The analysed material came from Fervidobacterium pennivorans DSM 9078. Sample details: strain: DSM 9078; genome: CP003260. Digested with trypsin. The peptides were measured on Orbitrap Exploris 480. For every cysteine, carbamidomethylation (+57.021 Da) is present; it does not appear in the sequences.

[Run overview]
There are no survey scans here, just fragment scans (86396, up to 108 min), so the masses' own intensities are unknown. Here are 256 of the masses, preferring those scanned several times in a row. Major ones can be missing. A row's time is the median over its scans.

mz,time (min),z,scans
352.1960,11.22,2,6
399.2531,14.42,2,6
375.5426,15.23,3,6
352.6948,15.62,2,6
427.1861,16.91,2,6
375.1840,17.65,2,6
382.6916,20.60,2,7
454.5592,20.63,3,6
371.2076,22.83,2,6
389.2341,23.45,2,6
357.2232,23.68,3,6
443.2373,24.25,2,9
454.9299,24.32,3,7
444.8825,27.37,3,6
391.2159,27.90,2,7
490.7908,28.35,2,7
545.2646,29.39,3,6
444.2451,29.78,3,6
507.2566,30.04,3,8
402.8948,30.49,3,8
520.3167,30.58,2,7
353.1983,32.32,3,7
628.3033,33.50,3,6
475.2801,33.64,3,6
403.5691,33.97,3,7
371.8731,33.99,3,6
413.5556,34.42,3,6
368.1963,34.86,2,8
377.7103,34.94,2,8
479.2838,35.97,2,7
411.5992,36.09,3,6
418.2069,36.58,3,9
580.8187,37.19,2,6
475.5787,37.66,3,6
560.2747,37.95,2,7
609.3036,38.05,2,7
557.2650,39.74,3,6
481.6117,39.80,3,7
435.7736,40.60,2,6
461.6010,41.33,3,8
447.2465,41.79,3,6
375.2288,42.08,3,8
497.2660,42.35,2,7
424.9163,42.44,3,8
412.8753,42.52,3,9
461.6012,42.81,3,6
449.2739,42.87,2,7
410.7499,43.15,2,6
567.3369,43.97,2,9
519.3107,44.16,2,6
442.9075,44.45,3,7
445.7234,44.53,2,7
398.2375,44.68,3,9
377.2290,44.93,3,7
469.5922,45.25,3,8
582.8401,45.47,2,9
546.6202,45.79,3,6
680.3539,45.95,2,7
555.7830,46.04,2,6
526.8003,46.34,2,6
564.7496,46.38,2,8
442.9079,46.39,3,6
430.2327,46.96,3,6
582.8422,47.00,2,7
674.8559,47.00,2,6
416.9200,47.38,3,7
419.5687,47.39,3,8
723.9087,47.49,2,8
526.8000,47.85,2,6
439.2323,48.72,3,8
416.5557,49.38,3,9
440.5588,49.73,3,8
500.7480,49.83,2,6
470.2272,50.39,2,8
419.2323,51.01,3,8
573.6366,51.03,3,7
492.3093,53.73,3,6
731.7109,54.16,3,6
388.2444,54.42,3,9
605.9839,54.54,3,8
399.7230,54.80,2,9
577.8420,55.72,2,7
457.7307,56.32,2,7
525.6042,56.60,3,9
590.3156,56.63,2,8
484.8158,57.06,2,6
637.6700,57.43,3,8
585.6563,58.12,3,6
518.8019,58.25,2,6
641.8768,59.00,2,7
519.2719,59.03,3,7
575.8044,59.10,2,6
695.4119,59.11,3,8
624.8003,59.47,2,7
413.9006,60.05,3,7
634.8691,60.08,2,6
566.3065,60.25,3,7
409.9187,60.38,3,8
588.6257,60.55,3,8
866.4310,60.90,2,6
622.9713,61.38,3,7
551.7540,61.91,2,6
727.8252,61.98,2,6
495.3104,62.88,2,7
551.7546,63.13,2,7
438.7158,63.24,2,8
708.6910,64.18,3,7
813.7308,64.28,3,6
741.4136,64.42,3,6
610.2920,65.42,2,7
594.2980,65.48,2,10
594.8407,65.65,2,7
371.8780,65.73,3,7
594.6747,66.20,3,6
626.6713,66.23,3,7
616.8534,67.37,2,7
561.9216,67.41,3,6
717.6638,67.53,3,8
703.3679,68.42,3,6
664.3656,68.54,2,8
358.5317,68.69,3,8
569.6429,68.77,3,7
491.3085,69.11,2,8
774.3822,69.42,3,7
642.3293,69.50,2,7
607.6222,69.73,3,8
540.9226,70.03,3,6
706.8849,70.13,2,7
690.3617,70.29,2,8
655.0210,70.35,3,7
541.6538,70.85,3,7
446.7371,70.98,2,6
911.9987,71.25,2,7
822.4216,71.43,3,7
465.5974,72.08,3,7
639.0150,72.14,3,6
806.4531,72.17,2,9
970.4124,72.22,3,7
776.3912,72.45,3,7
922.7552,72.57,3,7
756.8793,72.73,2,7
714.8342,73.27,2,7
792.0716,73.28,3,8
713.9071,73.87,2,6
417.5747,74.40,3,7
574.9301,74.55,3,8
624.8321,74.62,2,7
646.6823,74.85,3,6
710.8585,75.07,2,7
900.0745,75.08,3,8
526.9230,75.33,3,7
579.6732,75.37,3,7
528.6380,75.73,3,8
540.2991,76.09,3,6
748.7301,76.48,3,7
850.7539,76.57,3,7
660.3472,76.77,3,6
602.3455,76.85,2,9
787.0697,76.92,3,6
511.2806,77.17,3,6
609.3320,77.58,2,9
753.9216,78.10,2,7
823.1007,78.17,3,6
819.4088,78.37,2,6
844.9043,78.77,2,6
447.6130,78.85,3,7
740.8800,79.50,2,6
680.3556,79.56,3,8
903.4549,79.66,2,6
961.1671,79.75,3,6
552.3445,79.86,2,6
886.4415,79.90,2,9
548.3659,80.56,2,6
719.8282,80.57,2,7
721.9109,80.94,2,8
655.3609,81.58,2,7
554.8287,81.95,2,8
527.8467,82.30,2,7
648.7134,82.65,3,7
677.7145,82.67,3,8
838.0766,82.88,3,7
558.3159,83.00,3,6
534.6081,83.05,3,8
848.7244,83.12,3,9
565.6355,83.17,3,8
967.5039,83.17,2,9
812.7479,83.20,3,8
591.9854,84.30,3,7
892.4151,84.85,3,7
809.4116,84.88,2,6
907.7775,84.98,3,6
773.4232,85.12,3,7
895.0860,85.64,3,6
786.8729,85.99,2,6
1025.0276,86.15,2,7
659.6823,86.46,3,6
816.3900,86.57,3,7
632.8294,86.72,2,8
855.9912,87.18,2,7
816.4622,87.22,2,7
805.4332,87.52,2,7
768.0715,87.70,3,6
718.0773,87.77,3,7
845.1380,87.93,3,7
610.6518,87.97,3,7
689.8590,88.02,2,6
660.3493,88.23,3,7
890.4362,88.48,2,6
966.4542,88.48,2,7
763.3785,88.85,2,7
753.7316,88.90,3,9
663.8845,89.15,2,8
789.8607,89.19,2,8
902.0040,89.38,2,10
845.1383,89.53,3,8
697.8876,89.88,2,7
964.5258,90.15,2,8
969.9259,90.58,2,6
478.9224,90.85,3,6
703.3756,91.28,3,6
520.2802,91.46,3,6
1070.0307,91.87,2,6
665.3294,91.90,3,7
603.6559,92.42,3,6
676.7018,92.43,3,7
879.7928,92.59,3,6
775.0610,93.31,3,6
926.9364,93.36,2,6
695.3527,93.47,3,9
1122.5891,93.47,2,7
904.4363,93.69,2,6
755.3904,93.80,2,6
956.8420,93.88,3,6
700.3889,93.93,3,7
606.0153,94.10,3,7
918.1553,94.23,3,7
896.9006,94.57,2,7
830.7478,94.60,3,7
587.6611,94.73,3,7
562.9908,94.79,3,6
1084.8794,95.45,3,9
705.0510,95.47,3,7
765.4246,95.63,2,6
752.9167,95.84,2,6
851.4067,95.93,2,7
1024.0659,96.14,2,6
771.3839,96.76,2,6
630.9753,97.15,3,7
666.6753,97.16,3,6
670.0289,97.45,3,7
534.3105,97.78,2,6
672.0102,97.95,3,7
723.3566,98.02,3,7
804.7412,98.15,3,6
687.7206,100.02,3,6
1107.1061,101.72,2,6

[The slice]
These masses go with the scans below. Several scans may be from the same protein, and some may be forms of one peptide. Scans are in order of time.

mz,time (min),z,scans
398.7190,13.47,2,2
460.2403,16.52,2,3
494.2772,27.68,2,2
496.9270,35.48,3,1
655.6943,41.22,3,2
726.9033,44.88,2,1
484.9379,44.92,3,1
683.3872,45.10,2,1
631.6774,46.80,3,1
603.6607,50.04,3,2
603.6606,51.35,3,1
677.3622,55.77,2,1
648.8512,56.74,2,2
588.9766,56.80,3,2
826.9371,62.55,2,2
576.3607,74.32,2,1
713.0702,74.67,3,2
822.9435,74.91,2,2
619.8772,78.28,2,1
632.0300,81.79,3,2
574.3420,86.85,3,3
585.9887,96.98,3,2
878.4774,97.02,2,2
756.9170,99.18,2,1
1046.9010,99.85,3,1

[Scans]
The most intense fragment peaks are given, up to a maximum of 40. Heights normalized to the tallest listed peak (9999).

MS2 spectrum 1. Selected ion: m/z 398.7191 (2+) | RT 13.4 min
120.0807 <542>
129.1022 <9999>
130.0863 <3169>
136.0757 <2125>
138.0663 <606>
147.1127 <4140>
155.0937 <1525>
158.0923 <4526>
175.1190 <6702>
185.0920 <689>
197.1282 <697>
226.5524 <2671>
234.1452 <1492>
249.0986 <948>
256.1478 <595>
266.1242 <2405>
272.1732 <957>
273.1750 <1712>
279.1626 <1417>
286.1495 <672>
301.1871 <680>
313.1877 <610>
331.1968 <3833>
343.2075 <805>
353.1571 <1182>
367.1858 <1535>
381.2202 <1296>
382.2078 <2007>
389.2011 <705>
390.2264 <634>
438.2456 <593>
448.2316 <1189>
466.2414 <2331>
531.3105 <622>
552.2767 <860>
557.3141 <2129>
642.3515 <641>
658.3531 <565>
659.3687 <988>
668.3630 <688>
Matched peaks:
y1-H2O: 129.10
y1-NH3: 130.09
y1: 147.11
y2: 234.15
b2-NH3: 249.10
b2: 266.12
y3-H2O: 313.19
y3: 331.20
b3: 353.16
a4: 438.25
b4-H2O: 448.23
b4: 466.24
y5: 531.31
y6-NH3: 642.35
y6: 659.37
First choice: HQSLPSK (confidence 99%)
Protein: Ribose-phosphate pyrophosphokinase (prs, H9UBV1)

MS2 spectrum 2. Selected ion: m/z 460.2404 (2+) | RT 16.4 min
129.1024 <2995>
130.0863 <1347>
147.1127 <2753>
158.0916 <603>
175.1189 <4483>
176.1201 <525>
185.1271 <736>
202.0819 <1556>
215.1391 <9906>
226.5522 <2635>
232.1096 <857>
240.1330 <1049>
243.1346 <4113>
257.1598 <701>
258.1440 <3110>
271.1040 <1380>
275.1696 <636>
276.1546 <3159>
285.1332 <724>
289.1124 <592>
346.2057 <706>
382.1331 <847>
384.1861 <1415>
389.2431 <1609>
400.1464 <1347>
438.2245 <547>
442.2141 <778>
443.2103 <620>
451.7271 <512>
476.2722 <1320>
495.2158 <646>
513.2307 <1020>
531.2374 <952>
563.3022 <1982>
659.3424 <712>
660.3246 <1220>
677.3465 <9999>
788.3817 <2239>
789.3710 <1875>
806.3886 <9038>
Matched peaks:
y1-H2O: 129.10
y1-NH3: 130.09
y1: 147.11
NS internal: 202.08
a2: 215.14
b2: 243.13
y2-H2O: 258.14
NSS-H2O internal: 271.10
y2: 276.15
NSS internal: 289.11
y3: 389.24
precursor-NH3++: 451.73
y4: 476.27
b5-H2O: 513.23
b5: 531.24
y5: 563.30
y6-H2O: 659.34
y6-NH3: 660.32
y6: 677.35
y7-H2O: 788.38
y7-NH3: 789.37
y7: 806.39
First choice: IENSSIEK (confidence 99%)
Protein: Ribose-phosphate pyrophosphokinase (prs, H9UBV1)

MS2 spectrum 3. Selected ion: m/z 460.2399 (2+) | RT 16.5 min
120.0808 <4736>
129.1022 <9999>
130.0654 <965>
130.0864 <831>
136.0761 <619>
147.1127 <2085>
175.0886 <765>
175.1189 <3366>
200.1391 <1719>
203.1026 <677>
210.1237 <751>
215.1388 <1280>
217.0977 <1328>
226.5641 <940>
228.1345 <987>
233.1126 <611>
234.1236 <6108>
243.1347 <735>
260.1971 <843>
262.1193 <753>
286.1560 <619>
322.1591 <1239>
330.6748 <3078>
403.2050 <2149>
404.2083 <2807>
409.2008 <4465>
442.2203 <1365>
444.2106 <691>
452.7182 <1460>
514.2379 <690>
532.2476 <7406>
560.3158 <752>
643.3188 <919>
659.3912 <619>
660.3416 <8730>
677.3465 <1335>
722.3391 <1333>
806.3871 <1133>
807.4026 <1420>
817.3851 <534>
The same precursor as scan 2 and at about the same time. Shared peaks include scan 2's b2, y1, y6 and y7.
Matched peaks:
y1-H2O: 129.10
y1-NH3: 130.09
y1: 147.11
a2: 215.14
b2: 243.13
b4: 444.21
y6: 677.35
y7: 806.39
First choice: IENSSIEK (confidence 90%)
Protein: Ribose-phosphate pyrophosphokinase (prs, H9UBV1)

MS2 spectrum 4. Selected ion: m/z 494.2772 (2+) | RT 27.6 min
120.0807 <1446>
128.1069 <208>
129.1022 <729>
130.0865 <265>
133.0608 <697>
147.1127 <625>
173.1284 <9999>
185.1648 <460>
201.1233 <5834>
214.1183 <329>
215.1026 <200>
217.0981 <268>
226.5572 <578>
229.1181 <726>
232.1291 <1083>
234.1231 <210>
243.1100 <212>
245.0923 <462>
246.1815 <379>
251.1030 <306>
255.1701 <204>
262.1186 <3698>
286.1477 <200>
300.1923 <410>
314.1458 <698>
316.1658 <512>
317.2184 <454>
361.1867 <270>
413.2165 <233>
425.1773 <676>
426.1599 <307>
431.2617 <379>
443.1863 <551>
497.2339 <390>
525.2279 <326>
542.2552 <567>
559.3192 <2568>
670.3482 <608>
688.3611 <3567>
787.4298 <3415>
Matched peaks:
y1-H2O: 129.10
y1-NH3: 130.09
y1: 147.11
a2: 173.13
b2: 201.12
VE internal: 229.12
GAN internal: 243.11
y2: 246.18
b3: 300.19
GANA internal: 314.15
y3: 317.22
y4: 431.26
y6: 559.32
y7-H2O: 670.35
y7: 688.36
y8: 787.43
First choice: SLVEGANAVK (confidence 99%)
Protein: Ribose-phosphate pyrophosphokinase (prs, H9UBV1)

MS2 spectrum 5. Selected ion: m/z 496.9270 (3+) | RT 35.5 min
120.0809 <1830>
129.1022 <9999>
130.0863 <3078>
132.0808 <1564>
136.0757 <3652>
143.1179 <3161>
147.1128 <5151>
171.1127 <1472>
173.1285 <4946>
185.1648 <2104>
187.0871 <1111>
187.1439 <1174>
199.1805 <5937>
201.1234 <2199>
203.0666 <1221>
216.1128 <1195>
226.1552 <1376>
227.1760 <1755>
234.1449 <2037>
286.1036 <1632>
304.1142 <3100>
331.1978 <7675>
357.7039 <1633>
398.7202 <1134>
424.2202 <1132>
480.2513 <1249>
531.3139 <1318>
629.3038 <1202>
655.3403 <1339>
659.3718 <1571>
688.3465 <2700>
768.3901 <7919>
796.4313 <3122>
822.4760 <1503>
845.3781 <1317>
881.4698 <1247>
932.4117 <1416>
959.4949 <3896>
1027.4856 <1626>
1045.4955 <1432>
Compared with scan 1, the neutral mass is about 692.34 Da heavier. The peaks in common include scan 1's y1, y2, y3, y5 and y6. Moved by the same mass: scan 1's b3 to 1045.50 (b9 here).
Matched peaks:
y1-H2O: 129.10
y1-NH3: 130.09
imm(Y): 136.08
y1: 147.11
a2: 173.13
b2: 201.12
SD internal: 203.07
y2: 234.14
SDT-H2O internal: 286.10
SDT internal: 304.11
y3: 331.20
y7++: 398.72
y8++: 480.25
y5: 531.31
y6: 659.37
y12++: 688.35
y7: 796.43
y8: 959.49
b9-H2O: 1027.49
b9: 1045.50
First choice: ISDTIYHQSLPSK (confidence 99%)
Protein: Ribose-phosphate pyrophosphokinase (prs, H9UBV1)

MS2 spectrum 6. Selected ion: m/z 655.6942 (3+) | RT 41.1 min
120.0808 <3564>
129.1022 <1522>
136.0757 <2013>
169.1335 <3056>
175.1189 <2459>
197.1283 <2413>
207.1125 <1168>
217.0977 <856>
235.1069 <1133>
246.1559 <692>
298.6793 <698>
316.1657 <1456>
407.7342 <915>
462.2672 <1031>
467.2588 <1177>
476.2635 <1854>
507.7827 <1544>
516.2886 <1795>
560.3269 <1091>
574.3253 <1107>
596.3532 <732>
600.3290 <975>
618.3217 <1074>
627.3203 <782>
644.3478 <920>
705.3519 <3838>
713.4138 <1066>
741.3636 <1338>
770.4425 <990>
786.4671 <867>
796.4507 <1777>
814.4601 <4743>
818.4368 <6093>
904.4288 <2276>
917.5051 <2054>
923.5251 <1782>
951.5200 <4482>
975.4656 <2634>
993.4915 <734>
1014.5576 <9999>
Matched peaks:
b2-NH3++: 120.08
PV-CO internal: 169.13
y1: 175.12
PV internal: 197.13
b7++: 407.73
b8-H2O++: 467.26
b8++: 476.26
y10++: 507.78
b10++: 574.33
b5: 600.33
y6: 618.32
y7: 705.35
b6: 713.41
a7: 786.47
b7-H2O: 796.45
b7: 814.46
y8: 818.44
y9: 917.51
a8: 923.53
b8: 951.52
y10: 1014.56
First choice: RVIACITHPVLSSGAVER (confidence 99%)
Protein: Ribose-phosphate pyrophosphokinase (prs, H9UBV1)

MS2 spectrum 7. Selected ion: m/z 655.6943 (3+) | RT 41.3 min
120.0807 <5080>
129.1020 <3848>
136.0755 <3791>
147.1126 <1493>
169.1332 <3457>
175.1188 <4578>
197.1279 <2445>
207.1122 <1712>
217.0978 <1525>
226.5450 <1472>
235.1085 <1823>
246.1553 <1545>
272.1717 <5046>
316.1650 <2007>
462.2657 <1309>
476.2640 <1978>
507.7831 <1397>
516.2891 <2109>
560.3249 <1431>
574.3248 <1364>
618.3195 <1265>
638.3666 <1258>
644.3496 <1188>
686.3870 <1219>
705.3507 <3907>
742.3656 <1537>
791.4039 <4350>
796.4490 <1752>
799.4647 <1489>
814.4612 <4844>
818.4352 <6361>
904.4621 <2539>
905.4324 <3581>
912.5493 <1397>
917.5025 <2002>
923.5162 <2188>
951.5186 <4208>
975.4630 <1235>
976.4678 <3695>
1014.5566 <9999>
The same precursor as scan 6 and at about the same time. Recurring here: that scan's b10++, y1, y6, y7, y8, y9, y10 and y10++.
Matched peaks:
b2-NH3++: 120.08
PV-CO internal: 169.13
y1: 175.12
PV internal: 197.13
b8++: 476.26
y10++: 507.78
b10++: 574.32
y6: 618.32
y7: 705.35
b7-H2O: 796.45
b7: 814.46
y8: 818.44
y9: 917.50
b8: 951.52
y10: 1014.56
First choice: RVIACITHPVLSSGAVER (confidence 90%)
Protein: Ribose-phosphate pyrophosphokinase (prs, H9UBV1)

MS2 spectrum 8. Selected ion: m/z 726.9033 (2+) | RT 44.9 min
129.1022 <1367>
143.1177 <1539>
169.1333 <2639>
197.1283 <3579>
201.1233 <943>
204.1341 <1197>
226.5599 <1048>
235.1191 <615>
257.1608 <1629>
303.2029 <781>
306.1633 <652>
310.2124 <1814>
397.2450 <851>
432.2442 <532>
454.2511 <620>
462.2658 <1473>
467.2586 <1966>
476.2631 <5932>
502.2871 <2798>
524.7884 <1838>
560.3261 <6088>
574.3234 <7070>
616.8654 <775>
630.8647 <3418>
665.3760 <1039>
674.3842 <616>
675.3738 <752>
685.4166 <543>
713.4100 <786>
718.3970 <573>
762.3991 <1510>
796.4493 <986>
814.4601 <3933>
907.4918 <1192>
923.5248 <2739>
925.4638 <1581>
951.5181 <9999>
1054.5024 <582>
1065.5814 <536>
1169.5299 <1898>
Compared with scan 6, the neutral mass is about 512.27 Da lighter. The peaks in common include scan 6's b6, b7, b8, b8++ and b10++. Shifted by that mass: that scan's y8 to 306.16 (y3 here), y10 to 502.29 (y5 here).
Matched peaks:
PV-CO internal: 169.13
PV internal: 197.13
LS internal: 201.12
HP internal: 235.12
y3: 306.16
PVL internal: 310.21
PVLS internal: 397.25
b8-H2O++: 467.26
b8++: 476.26
y5: 502.29
b9++: 524.79
b10++: 574.32
b11++: 630.86
b12-H2O++: 665.38
b12++: 674.38
a6: 685.42
b6: 713.41
b7-H2O: 796.45
b7: 814.46
a8: 923.52
b8: 951.52
First choice: RVIACITHPVLSS (confidence 99%)
Protein: Ribose-phosphate pyrophosphokinase (prs, H9UBV1)

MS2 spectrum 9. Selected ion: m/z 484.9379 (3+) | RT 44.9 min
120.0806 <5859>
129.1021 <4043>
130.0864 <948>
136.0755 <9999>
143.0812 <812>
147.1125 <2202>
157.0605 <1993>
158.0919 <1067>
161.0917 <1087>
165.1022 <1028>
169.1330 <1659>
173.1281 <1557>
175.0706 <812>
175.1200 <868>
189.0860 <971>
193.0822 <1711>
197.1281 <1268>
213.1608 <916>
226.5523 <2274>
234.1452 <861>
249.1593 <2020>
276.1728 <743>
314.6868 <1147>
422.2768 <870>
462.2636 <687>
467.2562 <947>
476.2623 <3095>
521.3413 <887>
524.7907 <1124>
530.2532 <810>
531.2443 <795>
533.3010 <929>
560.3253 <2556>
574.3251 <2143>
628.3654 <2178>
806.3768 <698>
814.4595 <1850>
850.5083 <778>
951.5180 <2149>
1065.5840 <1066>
Same neutral mass as scan 8, in a different charge state and at about the same time. The peaks in common include that scan's b7, b8, b8++, b9++ and b10++.
Matched peaks:
b2-NH3++: 120.08
y2-H2O: 175.07
y2: 193.08
b8-H2O++: 467.26
b8++: 476.26
b9++: 524.79
b10++: 574.33
b7: 814.46
b8: 951.52
First choice: RVIACITHPVLSS (confidence 85%)
Protein: Ribose-phosphate pyrophosphokinase (prs, H9UBV1)

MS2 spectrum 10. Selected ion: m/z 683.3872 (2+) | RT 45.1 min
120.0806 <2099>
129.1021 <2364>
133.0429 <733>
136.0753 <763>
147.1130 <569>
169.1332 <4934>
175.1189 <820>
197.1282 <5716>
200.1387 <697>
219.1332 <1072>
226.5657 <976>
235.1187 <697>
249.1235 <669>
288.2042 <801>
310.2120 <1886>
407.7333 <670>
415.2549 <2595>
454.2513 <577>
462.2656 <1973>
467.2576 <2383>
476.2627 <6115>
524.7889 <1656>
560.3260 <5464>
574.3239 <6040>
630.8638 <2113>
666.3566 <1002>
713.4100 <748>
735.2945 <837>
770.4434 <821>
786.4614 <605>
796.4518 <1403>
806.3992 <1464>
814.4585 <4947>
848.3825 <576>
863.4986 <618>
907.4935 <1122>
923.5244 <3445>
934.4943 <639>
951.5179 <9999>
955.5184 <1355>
Relative to scan 9, this peptide measures about 87.03 Da lighter. The peaks in common include scan 9's b7, b8, b8++, b9++ and b10++.
Matched peaks:
imm(C(cam)): 133.04
PV-CO internal: 169.13
PV internal: 197.13
y2: 219.13
HP internal: 235.12
PVL internal: 310.21
b7++: 407.73
y4: 415.25
b8-H2O++: 467.26
b8++: 476.26
b9++: 524.79
b10++: 574.32
b11++: 630.86
b6: 713.41
a7: 786.46
b7-H2O: 796.45
b7: 814.46
a8: 923.52
b8-NH3: 934.49
b8: 951.52
First choice: RVIACITHPVLS (confidence 99%)
Protein: Ribose-phosphate pyrophosphokinase (prs, H9UBV1)

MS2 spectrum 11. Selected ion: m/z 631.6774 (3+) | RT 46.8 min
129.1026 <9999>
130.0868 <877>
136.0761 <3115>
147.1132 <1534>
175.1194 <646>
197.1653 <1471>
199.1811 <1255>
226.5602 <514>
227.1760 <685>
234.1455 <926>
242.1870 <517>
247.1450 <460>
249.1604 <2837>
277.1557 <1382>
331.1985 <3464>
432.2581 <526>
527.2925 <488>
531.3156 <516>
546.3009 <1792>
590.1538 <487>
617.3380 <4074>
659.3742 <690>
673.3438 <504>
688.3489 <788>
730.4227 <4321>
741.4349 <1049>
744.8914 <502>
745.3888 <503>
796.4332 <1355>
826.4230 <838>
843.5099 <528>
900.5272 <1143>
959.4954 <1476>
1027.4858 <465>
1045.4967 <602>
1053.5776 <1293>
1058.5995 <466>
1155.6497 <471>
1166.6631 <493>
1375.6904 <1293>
Relative to scan 5, this peptide measures about 404.25 Da heavier. Recurring here: scan 5's y1, y2, y3, y5, y6, y7, y8 and y12++.
Matched peaks:
y1-H2O: 129.10
y1-NH3: 130.09
imm(Y): 136.08
y1: 147.11
y2: 234.15
b2: 242.19
y3: 331.20
y5: 531.32
y6: 659.37
b11-NH3++: 673.34
y12++: 688.35
y13++: 744.89
y13++ isotope: 745.39
y7: 796.43
y14++: 826.42
y8: 959.50
y12: 1375.69
First choice: KIYISDTIYHQSLPSK (confidence 99%)
Protein: Ribose-phosphate pyrophosphokinase (prs, H9UBV1)

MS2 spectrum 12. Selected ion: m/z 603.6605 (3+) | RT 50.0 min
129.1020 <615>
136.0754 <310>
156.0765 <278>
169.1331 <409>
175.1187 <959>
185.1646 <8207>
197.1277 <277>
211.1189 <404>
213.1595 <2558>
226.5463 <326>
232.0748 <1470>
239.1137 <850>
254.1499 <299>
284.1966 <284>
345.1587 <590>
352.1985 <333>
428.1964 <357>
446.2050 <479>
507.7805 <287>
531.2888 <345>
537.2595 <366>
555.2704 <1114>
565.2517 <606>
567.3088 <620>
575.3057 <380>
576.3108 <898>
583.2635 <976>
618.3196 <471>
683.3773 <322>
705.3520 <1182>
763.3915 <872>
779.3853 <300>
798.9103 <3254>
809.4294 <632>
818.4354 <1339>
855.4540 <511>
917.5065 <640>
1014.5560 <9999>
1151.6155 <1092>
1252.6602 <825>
Against scan 6, this peptide measures about 156.10 Da lighter. Shared peaks include that scan's y1, y6, y7, y8, y9, y10 and y10++.
Matched peaks:
PV-CO internal: 169.13
y1: 175.12
a2: 185.16
PV internal: 197.13
TH-CO internal: 211.12
b2: 213.16
AC internal: 232.07
TH internal: 239.11
b3: 284.20
IAC internal: 345.16
ITH internal: 352.20
ACIT internal: 446.21
y10++: 507.78
y5: 531.29
y11-H2O++: 567.31
y11++: 576.31
y6: 618.32
y13++: 683.38
y7: 705.35
y14++: 763.39
y15++: 798.91
y8: 818.44
y16++: 855.45
y9: 917.51
y10: 1014.56
y11: 1151.62
y12: 1252.66
First choice: VIACITHPVLSSGAVER (confidence 99%)
Protein: Ribose-phosphate pyrophosphokinase (prs, H9UBV1)

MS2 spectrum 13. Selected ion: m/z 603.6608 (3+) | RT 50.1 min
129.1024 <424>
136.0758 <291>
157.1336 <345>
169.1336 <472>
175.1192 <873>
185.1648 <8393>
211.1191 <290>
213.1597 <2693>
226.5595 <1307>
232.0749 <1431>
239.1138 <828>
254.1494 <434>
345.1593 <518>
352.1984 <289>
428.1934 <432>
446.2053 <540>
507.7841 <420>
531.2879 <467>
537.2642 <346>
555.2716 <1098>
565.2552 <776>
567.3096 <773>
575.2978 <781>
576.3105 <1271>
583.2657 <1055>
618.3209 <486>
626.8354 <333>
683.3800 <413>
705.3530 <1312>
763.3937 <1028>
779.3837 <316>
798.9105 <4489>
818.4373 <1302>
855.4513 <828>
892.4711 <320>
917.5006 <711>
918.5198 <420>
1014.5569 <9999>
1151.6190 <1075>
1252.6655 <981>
The same precursor as scan 12 and at about the same time. Shared peaks include that scan's y10++, y11, y11++, y12, y13++, y14++, y15++ and y16++.
Matched peaks:
y1: 175.12
a2: 185.16
TH-CO internal: 211.12
b2: 213.16
AC internal: 232.07
TH internal: 239.11
IAC internal: 345.16
ITH internal: 352.20
ACIT internal: 446.21
y10++: 507.78
y5: 531.29
y11-H2O++: 567.31
y11++: 576.31
y6: 618.32
y12++: 626.84
y13++: 683.38
y7: 705.35
y14++: 763.39
y15++: 798.91
y8: 818.44
y16++: 855.45
b8: 892.47
y9: 917.50
y10: 1014.56
y11: 1151.62
y12: 1252.67
First choice: VIACITHPVLSSGAVER (confidence 99%)
Protein: Ribose-phosphate pyrophosphokinase (prs, H9UBV1)

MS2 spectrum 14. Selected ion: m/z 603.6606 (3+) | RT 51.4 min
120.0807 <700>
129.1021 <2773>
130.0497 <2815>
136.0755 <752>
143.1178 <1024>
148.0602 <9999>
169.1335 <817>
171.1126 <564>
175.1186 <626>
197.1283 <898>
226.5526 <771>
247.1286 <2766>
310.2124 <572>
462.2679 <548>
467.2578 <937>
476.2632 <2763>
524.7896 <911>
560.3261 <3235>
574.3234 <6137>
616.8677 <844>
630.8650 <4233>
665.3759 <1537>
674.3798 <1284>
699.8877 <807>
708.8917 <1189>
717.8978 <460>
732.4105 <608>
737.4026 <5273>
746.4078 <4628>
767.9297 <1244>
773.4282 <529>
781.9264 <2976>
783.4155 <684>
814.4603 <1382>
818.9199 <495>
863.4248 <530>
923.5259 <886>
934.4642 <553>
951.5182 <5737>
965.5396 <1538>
Against scan 6, the neutral mass is about 156.10 Da lighter. Shared peaks include scan 6's b7, b8, b8++ and b10++.
Matched peaks:
b2-NH3++: 120.08
y1-H2O: 130.05
AV-CO internal: 143.12
y1: 148.06
PV-CO internal: 169.13
AV internal: 171.11
PV internal: 197.13
y2: 247.13
PVL internal: 310.21
b8-H2O++: 467.26
b8++: 476.26
b9++: 524.79
b10++: 574.32
b11++: 630.87
b12-H2O++: 665.38
b12++: 674.38
b13-H2O++: 708.89
b13++: 717.90
b14-H2O++: 737.40
b14++: 746.41
b15++: 781.93
b7: 814.46
a8: 923.53
b8: 951.52
First choice: RVIACITHPVLSSGAVE (confidence 99%)
Protein: Ribose-phosphate pyrophosphokinase (prs, H9UBV1)

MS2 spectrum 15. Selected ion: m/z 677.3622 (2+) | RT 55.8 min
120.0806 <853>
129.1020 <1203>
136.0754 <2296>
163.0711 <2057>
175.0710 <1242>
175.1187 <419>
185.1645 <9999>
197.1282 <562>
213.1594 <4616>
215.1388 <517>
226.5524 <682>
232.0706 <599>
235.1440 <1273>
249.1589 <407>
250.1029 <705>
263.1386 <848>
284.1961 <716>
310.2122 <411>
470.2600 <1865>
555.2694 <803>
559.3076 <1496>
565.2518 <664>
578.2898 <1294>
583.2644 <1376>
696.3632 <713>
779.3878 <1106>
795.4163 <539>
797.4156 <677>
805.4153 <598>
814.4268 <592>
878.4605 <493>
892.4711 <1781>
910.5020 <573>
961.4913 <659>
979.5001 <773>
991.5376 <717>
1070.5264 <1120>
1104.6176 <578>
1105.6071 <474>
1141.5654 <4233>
Relative to scan 12, this peptide measures about 455.25 Da lighter. Shared peaks include scan 12's b2 and b3. Shifted by that mass: that scan's y6 to 163.07 (y2 here), y7 to 250.10 (y3 here), y10 to 559.31 (y6 here), y11 to 696.36 (y7 here), y12 to 797.42 (y8 here).
Matched peaks:
y2: 163.07
SS internal: 175.07
a2: 185.16
PV internal: 197.13
b2: 213.16
IT internal: 215.14
y3: 250.10
b3: 284.20
PVL internal: 310.21
y6: 559.31
y7: 696.36
b7: 795.42
y8: 797.42
b8: 892.47
y9: 910.50
b9: 991.54
y10: 1070.53
b10: 1104.62
y11: 1141.57
First choice: VIACITHPVLSSG (confidence 99%)
Protein: Ribose-phosphate pyrophosphokinase (prs, H9UBV1)

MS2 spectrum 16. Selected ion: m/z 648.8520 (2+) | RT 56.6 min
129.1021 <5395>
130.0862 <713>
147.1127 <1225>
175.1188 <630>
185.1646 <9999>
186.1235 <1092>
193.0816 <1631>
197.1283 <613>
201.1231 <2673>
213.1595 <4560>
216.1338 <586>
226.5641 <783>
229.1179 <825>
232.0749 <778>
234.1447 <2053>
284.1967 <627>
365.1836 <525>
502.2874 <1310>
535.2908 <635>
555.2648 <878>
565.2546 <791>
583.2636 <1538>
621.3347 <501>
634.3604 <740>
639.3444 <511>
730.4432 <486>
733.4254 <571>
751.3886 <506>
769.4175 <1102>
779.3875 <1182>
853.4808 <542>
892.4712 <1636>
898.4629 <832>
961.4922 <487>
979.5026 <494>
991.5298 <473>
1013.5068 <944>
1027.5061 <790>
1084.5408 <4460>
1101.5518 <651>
Against scan 15, this peptide measures about 57.02 Da lighter. Recurring here: that scan's b2, b3, b8 and b9. Shifted by that mass: that scan's y3 to 193.08 (y2 here), y6 to 502.29 (y5 here), y7 to 639.34 (y6 here), y9 to 853.48 (y8 here), y10 to 1013.51 (y9 here).
Matched peaks:
a2: 185.16
y2: 193.08
PV internal: 197.13
LS internal: 201.12
b2: 213.16
AC internal: 232.07
b3: 284.20
y5: 502.29
y6-H2O: 621.33
y6: 639.34
y8: 853.48
b8: 892.47
b9: 991.53
y9: 1013.51
y10: 1084.54
First choice: VIACITHPVLSS (confidence 99%)
Protein: Ribose-phosphate pyrophosphokinase (prs, H9UBV1)

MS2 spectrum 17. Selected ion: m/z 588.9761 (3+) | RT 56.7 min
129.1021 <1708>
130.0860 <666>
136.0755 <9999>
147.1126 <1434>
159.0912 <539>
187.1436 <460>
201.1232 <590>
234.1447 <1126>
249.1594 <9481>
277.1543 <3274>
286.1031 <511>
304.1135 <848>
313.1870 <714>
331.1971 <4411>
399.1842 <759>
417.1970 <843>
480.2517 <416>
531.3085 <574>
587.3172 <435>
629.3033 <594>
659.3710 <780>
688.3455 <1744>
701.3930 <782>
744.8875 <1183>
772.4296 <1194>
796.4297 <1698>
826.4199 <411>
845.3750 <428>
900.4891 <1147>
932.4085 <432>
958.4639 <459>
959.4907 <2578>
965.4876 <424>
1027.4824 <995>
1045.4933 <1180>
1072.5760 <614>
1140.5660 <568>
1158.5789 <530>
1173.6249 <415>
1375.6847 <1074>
Relative to scan 11, the neutral mass is about 128.10 Da lighter. The peaks in common include scan 11's y5, y6, y7, y8, y12, y12++, y13++ and y14++.
Matched peaks:
y1-H2O: 129.10
y1-NH3: 130.09
imm(Y): 136.08
y1: 147.11
IS internal: 201.12
y2: 234.14
a2: 249.16
b2: 277.15
SDT-H2O internal: 286.10
SDT internal: 304.11
y3-H2O: 313.19
y3: 331.20
ISDT internal: 417.20
y8++: 480.25
y5: 531.31
y10++: 587.32
y6: 659.37
y12++: 688.35
y13++: 744.89
y7: 796.43
y14++: 826.42
y8: 959.49
y9: 1072.58
y10: 1173.62
y12: 1375.68
First choice: IYISDTIYHQSLPSK (confidence 99%)
Protein: Ribose-phosphate pyrophosphokinase (prs, H9UBV1)

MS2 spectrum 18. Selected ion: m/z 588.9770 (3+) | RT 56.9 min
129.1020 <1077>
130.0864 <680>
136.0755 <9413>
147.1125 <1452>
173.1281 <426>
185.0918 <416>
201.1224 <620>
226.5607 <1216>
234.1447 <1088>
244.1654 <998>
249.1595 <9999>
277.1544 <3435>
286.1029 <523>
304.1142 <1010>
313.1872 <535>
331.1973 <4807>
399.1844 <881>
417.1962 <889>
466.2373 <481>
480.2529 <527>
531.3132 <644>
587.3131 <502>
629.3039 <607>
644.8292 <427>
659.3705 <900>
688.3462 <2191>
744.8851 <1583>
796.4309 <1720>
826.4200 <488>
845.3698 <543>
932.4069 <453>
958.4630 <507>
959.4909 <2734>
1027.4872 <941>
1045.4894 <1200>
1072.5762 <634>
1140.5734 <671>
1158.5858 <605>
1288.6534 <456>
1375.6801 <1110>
Same precursor as scan 17 and at about the same time. Shared peaks include scan 17's y8, y8++, y9, y10++, y12, y12++, y13++ and y14++.
Matched peaks:
y1-H2O: 129.10
y1-NH3: 130.09
imm(Y): 136.08
y1: 147.11
IS-CO internal: 173.13
PS internal: 185.09
IS internal: 201.12
y2: 234.14
a2: 249.16
b2: 277.15
SDT-H2O internal: 286.10
SDT internal: 304.11
y3-H2O: 313.19
y3: 331.20
ISDT internal: 417.20
HQSL internal: 466.24
y8++: 480.25
y5: 531.31
y10++: 587.31
y11++: 644.83
y6: 659.37
y12++: 688.35
y13++: 744.89
y7: 796.43
y14++: 826.42
y8: 959.49
y9: 1072.58
y11: 1288.65
y12: 1375.68
First choice: IYISDTIYHQSLPSK (confidence 99%)
Protein: Ribose-phosphate pyrophosphokinase (prs, H9UBV1)

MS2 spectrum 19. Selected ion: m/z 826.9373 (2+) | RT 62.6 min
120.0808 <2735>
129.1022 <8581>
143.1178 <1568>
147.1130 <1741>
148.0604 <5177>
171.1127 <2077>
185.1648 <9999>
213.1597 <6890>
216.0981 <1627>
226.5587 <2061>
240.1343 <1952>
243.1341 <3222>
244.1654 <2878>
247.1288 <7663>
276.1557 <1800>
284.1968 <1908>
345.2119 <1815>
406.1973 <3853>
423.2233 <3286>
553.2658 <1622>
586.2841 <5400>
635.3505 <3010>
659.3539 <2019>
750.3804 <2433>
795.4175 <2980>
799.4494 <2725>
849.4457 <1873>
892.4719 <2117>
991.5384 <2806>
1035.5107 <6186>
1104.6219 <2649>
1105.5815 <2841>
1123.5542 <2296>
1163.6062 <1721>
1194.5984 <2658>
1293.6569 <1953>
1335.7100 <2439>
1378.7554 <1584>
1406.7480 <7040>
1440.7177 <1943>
Relative to scan 14, this peptide measures about 156.10 Da lighter. The peaks in common include scan 14's y1 and y2. Moved by the same mass: scan 14's b8 to 795.42 (b7 here).
Matched peaks:
AV-CO internal: 143.12
y1: 148.06
AV internal: 171.11
a2: 185.16
b2: 213.16
SGA internal: 216.10
y2: 247.13
b3: 284.20
b13-H2O++: 659.35
b7: 795.42
b8: 892.47
b9: 991.54
b10: 1104.62
b13: 1335.71
a14: 1378.76
b14: 1406.75
y14: 1440.72
First choice: VIACITHPVLSSGAVE (confidence 99%)
Protein: Ribose-phosphate pyrophosphokinase (prs, H9UBV1)

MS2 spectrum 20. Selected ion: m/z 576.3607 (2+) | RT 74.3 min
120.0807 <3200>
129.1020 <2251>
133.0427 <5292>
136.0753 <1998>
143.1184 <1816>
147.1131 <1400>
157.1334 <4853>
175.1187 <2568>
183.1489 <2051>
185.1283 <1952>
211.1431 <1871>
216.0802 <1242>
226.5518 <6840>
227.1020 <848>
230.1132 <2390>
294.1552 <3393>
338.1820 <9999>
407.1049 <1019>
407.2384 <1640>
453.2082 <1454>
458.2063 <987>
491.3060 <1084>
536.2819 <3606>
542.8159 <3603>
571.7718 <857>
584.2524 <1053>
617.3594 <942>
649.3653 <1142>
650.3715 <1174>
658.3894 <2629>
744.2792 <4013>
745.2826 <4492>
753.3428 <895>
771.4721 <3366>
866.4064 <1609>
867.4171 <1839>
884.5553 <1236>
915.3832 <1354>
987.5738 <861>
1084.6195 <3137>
Matched peaks:
a2: 143.12
y1: 175.12
y9++: 491.31
y6: 658.39
y7: 771.47
y8: 884.56
First choice: VAPLLGEAIIR (confidence 90%)
Protein: Ribose-phosphate pyrophosphokinase (prs, H9UBV1)

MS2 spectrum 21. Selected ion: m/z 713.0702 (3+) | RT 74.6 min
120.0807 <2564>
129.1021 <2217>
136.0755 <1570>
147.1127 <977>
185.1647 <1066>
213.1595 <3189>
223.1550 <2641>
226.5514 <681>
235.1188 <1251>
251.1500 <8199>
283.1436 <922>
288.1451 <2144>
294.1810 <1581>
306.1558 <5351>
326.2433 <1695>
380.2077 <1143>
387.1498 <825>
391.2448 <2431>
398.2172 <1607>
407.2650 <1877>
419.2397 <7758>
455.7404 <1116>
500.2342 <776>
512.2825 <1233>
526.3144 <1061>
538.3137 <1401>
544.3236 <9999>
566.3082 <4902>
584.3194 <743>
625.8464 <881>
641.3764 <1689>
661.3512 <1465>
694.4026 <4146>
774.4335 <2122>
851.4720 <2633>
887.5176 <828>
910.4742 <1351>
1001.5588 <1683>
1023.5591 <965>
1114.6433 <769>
Matched peaks:
y1-H2O: 129.10
y1: 147.11
b8++: 455.74
b9++: 512.28
b11++: 625.85
y6: 661.35
y7: 774.43
y8: 887.52
b8: 910.47
y9: 1001.56
b9: 1023.56
y10: 1114.64
First choice: RPKDNVAEILNIIGDVKDK (confidence 90%)
Protein: Ribose-phosphate pyrophosphokinase (prs, H9UBV1)

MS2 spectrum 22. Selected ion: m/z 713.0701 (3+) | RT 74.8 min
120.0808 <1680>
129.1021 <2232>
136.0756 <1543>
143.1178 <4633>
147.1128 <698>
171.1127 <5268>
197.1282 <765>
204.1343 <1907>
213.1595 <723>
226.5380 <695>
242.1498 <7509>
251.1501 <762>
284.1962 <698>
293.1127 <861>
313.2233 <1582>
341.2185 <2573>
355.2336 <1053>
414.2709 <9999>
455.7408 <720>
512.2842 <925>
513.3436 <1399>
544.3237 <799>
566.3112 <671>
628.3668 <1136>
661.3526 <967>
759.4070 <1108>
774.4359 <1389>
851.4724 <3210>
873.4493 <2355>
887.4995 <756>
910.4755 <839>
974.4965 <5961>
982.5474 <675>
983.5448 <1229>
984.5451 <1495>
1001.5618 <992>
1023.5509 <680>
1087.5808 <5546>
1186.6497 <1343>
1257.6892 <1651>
Same precursor as scan 21 and at about the same time. Recurring here: that scan's b8, b8++, b9, b9++, y1, y6, y7 and y9.
Matched peaks:
y1-H2O: 129.10
y1: 147.11
b8++: 455.74
b9++: 512.28
y6: 661.35
y7: 774.44
b8: 910.48
y18-NH3++: 982.55
y9-H2O: 983.54
y9-NH3: 984.55
y9: 1001.56
b9: 1023.55
First choice: RPKDNVAEILNIIGDVKDK (confidence 90%)
Protein: Ribose-phosphate pyrophosphokinase (prs, H9UBV1)

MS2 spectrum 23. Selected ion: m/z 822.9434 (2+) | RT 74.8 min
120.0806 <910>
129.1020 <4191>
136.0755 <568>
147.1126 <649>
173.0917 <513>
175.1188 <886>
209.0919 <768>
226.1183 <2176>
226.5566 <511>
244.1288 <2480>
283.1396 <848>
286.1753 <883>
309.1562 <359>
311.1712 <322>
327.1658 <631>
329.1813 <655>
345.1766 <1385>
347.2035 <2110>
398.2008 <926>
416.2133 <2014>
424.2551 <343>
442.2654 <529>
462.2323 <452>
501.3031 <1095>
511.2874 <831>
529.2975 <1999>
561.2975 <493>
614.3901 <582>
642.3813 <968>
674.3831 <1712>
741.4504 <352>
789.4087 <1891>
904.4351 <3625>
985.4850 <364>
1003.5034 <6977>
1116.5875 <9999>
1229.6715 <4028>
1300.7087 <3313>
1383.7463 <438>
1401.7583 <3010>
Matched peaks:
TA internal: 173.09
y1: 175.12
b2-H2O: 226.12
b2: 244.13
TAI internal: 286.18
b3-H2O: 327.17
b3: 345.18
y3: 347.20
b4-H2O: 398.20
b4: 416.21
y4: 462.23
a5: 501.30
b5-H2O: 511.29
b5: 529.30
y5: 561.30
a6: 614.39
b6: 642.38
y6: 674.38
b7: 741.45
y7: 789.41
y8: 904.44
y9-H2O: 985.49
y9: 1003.50
y10: 1116.59
y11: 1229.67
y12: 1300.71
y13-H2O: 1383.75
y13: 1401.76
First choice: DKTAIIVDDIVDTAR (confidence 99%)
Protein: Ribose-phosphate pyrophosphokinase (prs, H9UBV1)

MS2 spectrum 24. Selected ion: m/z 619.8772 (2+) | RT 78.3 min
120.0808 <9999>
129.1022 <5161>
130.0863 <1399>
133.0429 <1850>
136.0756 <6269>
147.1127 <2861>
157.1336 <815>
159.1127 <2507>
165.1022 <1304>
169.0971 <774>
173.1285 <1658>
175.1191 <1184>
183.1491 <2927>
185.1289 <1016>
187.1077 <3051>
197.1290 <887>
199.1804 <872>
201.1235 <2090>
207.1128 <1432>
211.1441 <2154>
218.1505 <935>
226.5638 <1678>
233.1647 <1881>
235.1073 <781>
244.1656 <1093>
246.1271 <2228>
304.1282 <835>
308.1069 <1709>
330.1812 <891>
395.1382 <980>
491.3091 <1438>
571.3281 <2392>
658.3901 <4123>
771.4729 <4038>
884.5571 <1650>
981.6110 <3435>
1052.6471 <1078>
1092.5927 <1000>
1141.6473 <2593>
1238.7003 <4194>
Compared with scan 20, the neutral mass is about 87.03 Da heavier. Recurring here: scan 20's y1, y6, y7, y8 and y9++.
Matched peaks:
a2: 159.11
b2-H2O: 169.10
y1: 175.12
b2: 187.11
y9++: 491.31
y6: 658.39
y7: 771.47
y8: 884.56
y9: 981.61
y10: 1052.65
First choice: SVAPLLGEAIIR (confidence 99%)
Protein: Ribose-phosphate pyrophosphokinase (prs, H9UBV1)

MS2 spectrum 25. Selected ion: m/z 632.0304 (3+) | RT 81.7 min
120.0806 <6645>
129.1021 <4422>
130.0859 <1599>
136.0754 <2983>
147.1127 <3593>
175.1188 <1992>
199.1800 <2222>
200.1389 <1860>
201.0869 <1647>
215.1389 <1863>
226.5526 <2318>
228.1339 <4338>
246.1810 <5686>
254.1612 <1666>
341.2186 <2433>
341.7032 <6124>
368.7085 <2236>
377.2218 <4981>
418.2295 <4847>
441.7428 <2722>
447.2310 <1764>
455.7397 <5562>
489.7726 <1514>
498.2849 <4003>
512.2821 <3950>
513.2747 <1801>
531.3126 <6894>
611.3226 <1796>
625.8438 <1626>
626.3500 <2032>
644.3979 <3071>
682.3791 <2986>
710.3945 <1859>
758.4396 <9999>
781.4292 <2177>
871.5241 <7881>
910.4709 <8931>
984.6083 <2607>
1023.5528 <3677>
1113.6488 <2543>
Against scan 22, this peptide measures about 243.12 Da lighter. Shared peaks include scan 22's b8, b8++, b9, b9++ and y1. Shifted by that mass: scan 22's y6 to 418.23 (y4 here), y7 to 531.31 (y5 here), y9 to 758.44 (y7 here).
Matched peaks:
y1-H2O: 129.10
y1-NH3: 130.09
y1: 147.11
LN-CO internal: 200.14
AE internal: 201.09
LN internal: 228.13
y2: 246.18
b2: 254.16
ILN internal: 341.22
y4: 418.23
b8-NH3++: 447.23
b8++: 455.74
b9++: 512.28
y5: 531.31
b5: 611.32
b11++: 625.84
precursor-NH3+++: 626.35
y6: 644.40
b6: 710.39
y7: 758.44
b7: 781.43
y8: 871.52
b8: 910.47
y9: 984.61
b9: 1023.55
y10: 1113.65
First choice: RPKDNVAEILNIIGDVK (confidence 99%)
Protein: Ribose-phosphate pyrophosphokinase (prs, H9UBV1)

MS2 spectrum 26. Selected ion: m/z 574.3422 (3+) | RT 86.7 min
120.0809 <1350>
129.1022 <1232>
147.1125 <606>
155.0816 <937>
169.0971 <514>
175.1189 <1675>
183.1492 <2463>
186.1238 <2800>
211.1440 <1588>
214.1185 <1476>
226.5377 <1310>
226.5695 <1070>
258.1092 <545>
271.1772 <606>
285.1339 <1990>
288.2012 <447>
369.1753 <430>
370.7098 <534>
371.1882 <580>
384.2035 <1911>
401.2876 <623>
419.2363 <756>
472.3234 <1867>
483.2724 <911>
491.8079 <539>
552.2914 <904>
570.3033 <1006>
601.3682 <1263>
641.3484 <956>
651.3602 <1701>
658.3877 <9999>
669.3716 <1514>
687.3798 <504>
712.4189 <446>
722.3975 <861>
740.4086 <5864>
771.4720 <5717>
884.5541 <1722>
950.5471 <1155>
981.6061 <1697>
Against scan 24, this peptide measures about 482.26 Da heavier. Recurring here: scan 24's y1, y6, y7, y8 and y9. Moved by the same mass: that scan's b2 to 669.37 (b6 here).
Matched peaks:
imm(F): 120.08
AP internal: 169.10
y1: 175.12
PL-CO internal: 183.15
PL internal: 211.14
GEA internal: 258.11
y2-NH3: 271.18
b2: 285.13
y2: 288.20
b7++: 370.71
b3: 384.20
y3: 401.29
b8++: 419.24
y4: 472.32
b4: 483.27
b5-H2O: 552.29
b5: 570.30
y5: 601.37
b6-H2O: 651.36
y6: 658.39
b6: 669.37
a7: 712.42
b7-H2O: 722.40
b7: 740.41
y7: 771.47
y8: 884.55
b9: 950.55
y9: 981.61
First choice: FHVVSVAPLLGEAIIR (confidence 99%)
Protein: Ribose-phosphate pyrophosphokinase (prs, H9UBV1)

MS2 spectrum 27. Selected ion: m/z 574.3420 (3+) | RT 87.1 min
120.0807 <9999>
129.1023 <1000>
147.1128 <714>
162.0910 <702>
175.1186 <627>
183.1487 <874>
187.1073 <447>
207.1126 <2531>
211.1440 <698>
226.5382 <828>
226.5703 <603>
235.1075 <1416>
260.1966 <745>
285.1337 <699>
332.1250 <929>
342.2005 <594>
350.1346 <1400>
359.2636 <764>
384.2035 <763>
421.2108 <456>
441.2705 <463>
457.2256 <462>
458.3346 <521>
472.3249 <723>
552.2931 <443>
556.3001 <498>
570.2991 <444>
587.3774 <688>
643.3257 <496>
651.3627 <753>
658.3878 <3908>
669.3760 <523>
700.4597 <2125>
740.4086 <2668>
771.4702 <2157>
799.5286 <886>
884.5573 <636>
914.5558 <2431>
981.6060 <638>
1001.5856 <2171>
Same precursor as scan 26 and at about the same time. Shared peaks include scan 26's b6, b7, y1, y4, y6, y7, y8 and y9.
Matched peaks:
imm(F): 120.08
y1: 175.12
PL-CO internal: 183.15
VS internal: 187.11
PL internal: 211.14
b2: 285.13
b3: 384.20
y4: 472.32
b5-H2O: 552.29
b5: 570.30
b6-H2O: 651.36
y6: 658.39
b6: 669.38
b7: 740.41
y7: 771.47
y8: 884.56
y9: 981.61
First choice: FHVVSVAPLLGEAIIR (confidence 99%)
Protein: Ribose-phosphate pyrophosphokinase (prs, H9UBV1)
Looks chimeric with: FSDVLEVVLK, charge 2, m/z 574.83; its peaks: y1 147.11, b2 235.11, y2 260.20, b3 350.13, y3 359.26, y4 458.33, y5 587.38, y6 700.46, y7 799.53, y8 914.56, y9 1001.59

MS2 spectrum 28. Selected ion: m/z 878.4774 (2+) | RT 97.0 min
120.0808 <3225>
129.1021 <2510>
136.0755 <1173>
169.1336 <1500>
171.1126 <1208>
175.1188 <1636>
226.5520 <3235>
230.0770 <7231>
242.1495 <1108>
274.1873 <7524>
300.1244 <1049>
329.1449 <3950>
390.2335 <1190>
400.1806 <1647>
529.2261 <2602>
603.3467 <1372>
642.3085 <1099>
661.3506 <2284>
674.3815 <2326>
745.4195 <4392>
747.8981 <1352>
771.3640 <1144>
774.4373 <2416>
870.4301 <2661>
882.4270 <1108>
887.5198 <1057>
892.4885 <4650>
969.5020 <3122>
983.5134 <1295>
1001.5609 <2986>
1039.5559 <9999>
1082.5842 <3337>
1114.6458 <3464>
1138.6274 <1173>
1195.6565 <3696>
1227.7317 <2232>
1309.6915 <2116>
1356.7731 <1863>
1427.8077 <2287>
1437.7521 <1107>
Against scan 22, the neutral mass is about 381.25 Da lighter. Recurring here: that scan's y6, y7 and y9. Shifted by that mass: that scan's b8 to 529.23 (b5 here), b9 to 642.31 (b6 here).
Matched peaks:
y1-H2O: 129.10
b2: 230.08
b3: 329.14
y3: 390.23
b4: 400.18
b5: 529.23
b6: 642.31
y6: 661.35
y7: 774.44
y8: 887.52
y9: 1001.56
y10: 1114.65
y11: 1227.73
y12: 1356.77
y13: 1427.81
First choice: DNVAEILNIIGDVKDK (confidence 99%)
Protein: Ribose-phosphate pyrophosphokinase (prs, H9UBV1)

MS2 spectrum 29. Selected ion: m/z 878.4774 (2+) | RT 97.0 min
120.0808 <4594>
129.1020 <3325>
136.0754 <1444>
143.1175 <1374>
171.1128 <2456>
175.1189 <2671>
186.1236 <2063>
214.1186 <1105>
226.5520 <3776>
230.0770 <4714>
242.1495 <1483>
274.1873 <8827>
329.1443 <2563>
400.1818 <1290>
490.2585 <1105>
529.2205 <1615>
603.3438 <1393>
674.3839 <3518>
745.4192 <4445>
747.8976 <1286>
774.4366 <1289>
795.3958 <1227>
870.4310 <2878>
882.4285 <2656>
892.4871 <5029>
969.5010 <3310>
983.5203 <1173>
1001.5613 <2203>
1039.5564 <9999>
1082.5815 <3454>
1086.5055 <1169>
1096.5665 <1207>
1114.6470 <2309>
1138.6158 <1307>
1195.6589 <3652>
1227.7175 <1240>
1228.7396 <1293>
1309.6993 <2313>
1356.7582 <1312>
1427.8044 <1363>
The same precursor as scan 28 and at about the same time. Shared peaks include that scan's b4, b5, y7, y9, y10, y11, y12 and y13.
Matched peaks:
y1-H2O: 129.10
b2: 230.08
b3: 329.14
b4: 400.18
b5: 529.22
b14++: 747.90
y7: 774.44
y9: 1001.56
y10: 1114.65
y11: 1227.72
y12: 1356.76
y13: 1427.80
First choice: DNVAEILNIIGDVKDK (confidence 99%)
Protein: Ribose-phosphate pyrophosphokinase (prs, H9UBV1)

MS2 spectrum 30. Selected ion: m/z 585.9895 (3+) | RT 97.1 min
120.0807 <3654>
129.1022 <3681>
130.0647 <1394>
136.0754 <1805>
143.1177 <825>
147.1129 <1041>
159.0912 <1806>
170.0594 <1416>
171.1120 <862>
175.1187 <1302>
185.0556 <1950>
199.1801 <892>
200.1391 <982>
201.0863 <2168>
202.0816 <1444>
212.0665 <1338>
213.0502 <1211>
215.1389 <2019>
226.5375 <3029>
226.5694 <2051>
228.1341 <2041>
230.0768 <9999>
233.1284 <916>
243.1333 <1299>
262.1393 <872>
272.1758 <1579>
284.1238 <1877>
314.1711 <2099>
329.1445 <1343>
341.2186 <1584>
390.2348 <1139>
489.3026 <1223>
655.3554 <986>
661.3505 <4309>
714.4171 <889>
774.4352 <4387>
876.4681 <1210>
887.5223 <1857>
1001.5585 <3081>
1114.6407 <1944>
The same neutral mass as scan 28, in a different charge state and at about the same time. Shared peaks include scan 28's b2, b3, y3, y6, y7, y8, y9 and y10.
Matched peaks:
y1-H2O: 129.10
VA-CO internal: 143.12
y1: 147.11
VA internal: 171.11
LN-CO internal: 200.14
AE internal: 201.09
a2: 202.08
b2-H2O: 212.07
b2-NH3: 213.05
EI-CO internal: 215.14
LN internal: 228.13
b2: 230.08
EI internal: 243.13
y2: 262.14
AEI internal: 314.17
b3: 329.14
ILN internal: 341.22
y3: 390.23
y4: 489.30
y6: 661.35
y13++: 714.42
y7: 774.44
y8: 887.52
y9: 1001.56
y10: 1114.64
First choice: DNVAEILNIIGDVKDK (confidence 99%)
Protein: Ribose-phosphate pyrophosphokinase (prs, H9UBV1)

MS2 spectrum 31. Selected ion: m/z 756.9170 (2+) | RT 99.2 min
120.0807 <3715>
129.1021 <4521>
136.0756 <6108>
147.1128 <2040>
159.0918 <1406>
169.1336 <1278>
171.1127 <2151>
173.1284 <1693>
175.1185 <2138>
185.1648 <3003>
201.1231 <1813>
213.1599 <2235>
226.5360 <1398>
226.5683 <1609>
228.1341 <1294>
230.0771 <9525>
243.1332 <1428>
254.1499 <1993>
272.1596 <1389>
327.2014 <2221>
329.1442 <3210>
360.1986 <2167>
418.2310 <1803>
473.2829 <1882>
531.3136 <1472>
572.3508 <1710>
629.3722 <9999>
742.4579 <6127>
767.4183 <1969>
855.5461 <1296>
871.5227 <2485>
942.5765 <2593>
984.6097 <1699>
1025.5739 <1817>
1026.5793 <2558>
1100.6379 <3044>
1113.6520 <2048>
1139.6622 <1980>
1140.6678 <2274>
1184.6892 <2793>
Against scan 28, this peptide measures about 243.12 Da lighter. Shared peaks include that scan's b2 and b3. Shifted by that mass: that scan's y3 to 147.11 (y1 here), y6 to 418.23 (y4 here), y7 to 531.31 (y5 here), y10 to 871.52 (y8 here), y11 to 984.61 (y9 here).
Matched peaks:
y1-H2O: 129.10
y1: 147.11
b2: 230.08
b3: 329.14
y4: 418.23
y5: 531.31
y8: 871.52
y9: 984.61
y10: 1113.65
y11: 1184.69
First choice: DNVAEILNIIGDVK (confidence 99%)
Protein: Ribose-phosphate pyrophosphokinase (prs, H9UBV1)

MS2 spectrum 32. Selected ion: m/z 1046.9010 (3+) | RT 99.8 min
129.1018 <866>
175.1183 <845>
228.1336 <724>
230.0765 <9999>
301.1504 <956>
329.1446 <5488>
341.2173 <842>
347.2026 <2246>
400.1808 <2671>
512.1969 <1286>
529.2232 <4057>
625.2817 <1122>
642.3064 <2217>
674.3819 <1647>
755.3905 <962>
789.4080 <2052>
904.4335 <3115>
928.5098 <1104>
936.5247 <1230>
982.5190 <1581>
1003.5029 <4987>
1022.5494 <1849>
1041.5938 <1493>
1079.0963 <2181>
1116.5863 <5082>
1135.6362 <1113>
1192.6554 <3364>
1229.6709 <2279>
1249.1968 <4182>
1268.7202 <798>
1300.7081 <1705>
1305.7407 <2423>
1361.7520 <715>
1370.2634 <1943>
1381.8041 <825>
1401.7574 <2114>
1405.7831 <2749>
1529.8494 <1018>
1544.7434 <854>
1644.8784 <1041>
Relative to scan 30, this peptide measures about 1382.73 Da heavier. The peaks in common include scan 30's b2 and b3. Moved by the same mass, divided by the ion's charge: that scan's y1 to 1529.85 (y14 here), y2 to 1644.88 (y15 here), y13++ to 1405.78 (y26++ here).
Matched peaks:
y1: 175.12
LN internal: 228.13
b2: 230.08
a3: 301.15
b3: 329.14
ILN internal: 341.22
y3: 347.20
b4: 400.18
b5-NH3: 512.20
b5: 529.22
b6-NH3: 625.28
b6: 642.31
y6: 674.38
b7: 755.39
y7: 789.41
y8: 904.43
y17++: 936.52
b9: 982.52
y9: 1003.50
y19++: 1022.55
y20++: 1079.10
y10: 1116.59
y21++: 1135.64
y22++: 1192.66
y11: 1229.67
y23++: 1249.20
y12: 1300.71
y24++: 1305.74
y25-NH3++: 1361.75
y25++: 1370.26
y13: 1401.76
y26++: 1405.78
y14: 1529.85
y15: 1644.88
First choice: DNVAEILNIIGDVKDKTAIIVDDIVDTAR (confidence 99%)
Protein: Ribose-phosphate pyrophosphokinase (prs, H9UBV1)

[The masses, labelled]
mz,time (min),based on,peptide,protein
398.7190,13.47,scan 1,HQSLPSK,prs
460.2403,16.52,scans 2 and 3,IENSSIEK,prs
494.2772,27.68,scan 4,SLVEGANAVK,prs
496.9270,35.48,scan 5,ISDTIYHQSLPSK,prs
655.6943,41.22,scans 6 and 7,RVIACITHPVLSSGAVER,prs
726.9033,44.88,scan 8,RVIACITHPVLSS,prs
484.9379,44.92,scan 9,RVIACITHPVLSS,prs
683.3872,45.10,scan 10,RVIACITHPVLS,prs
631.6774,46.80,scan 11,KIYISDTIYHQSLPSK,prs
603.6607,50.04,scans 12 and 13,VIACITHPVLSSGAVER,prs
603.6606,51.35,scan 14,RVIACITHPVLSSGAVE,prs
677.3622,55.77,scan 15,VIACITHPVLSSG,prs
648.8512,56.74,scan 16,VIACITHPVLSS,prs
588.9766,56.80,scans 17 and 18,IYISDTIYHQSLPSK,prs
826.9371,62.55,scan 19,VIACITHPVLSSGAVE,prs
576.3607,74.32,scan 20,VAPLLGEAIIR,prs
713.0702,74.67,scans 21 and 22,RPKDNVAEILNIIGDVKDK,prs
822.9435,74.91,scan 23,DKTAIIVDDIVDTAR,prs
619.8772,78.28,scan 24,SVAPLLGEAIIR,prs
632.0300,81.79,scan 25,RPKDNVAEILNIIGDVK,prs
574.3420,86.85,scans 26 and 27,FHVVSVAPLLGEAIIR,prs
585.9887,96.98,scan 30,DNVAEILNIIGDVKDK,prs
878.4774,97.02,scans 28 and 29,DNVAEILNIIGDVKDK,prs
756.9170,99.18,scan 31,DNVAEILNIIGDVK,prs
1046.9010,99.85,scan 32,DNVAEILNIIGDVKDKTAIIVDDIVDTAR,prs

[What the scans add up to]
- Scans 1, 2, 3, 4, 5, 6, 7, 8, 9, 10, 11, 12, 13, 14, 15, 16, 17, 18, 19, 20, 21, 22, 23, 24, 25, 26, 27, 28, 29, 30, 31 and 32: 23 peptides of Ribose-phosphate pyrophosphokinase (prs, H9UBV1). These scans cover residues 200-241 and 247-303 of its 315 residues.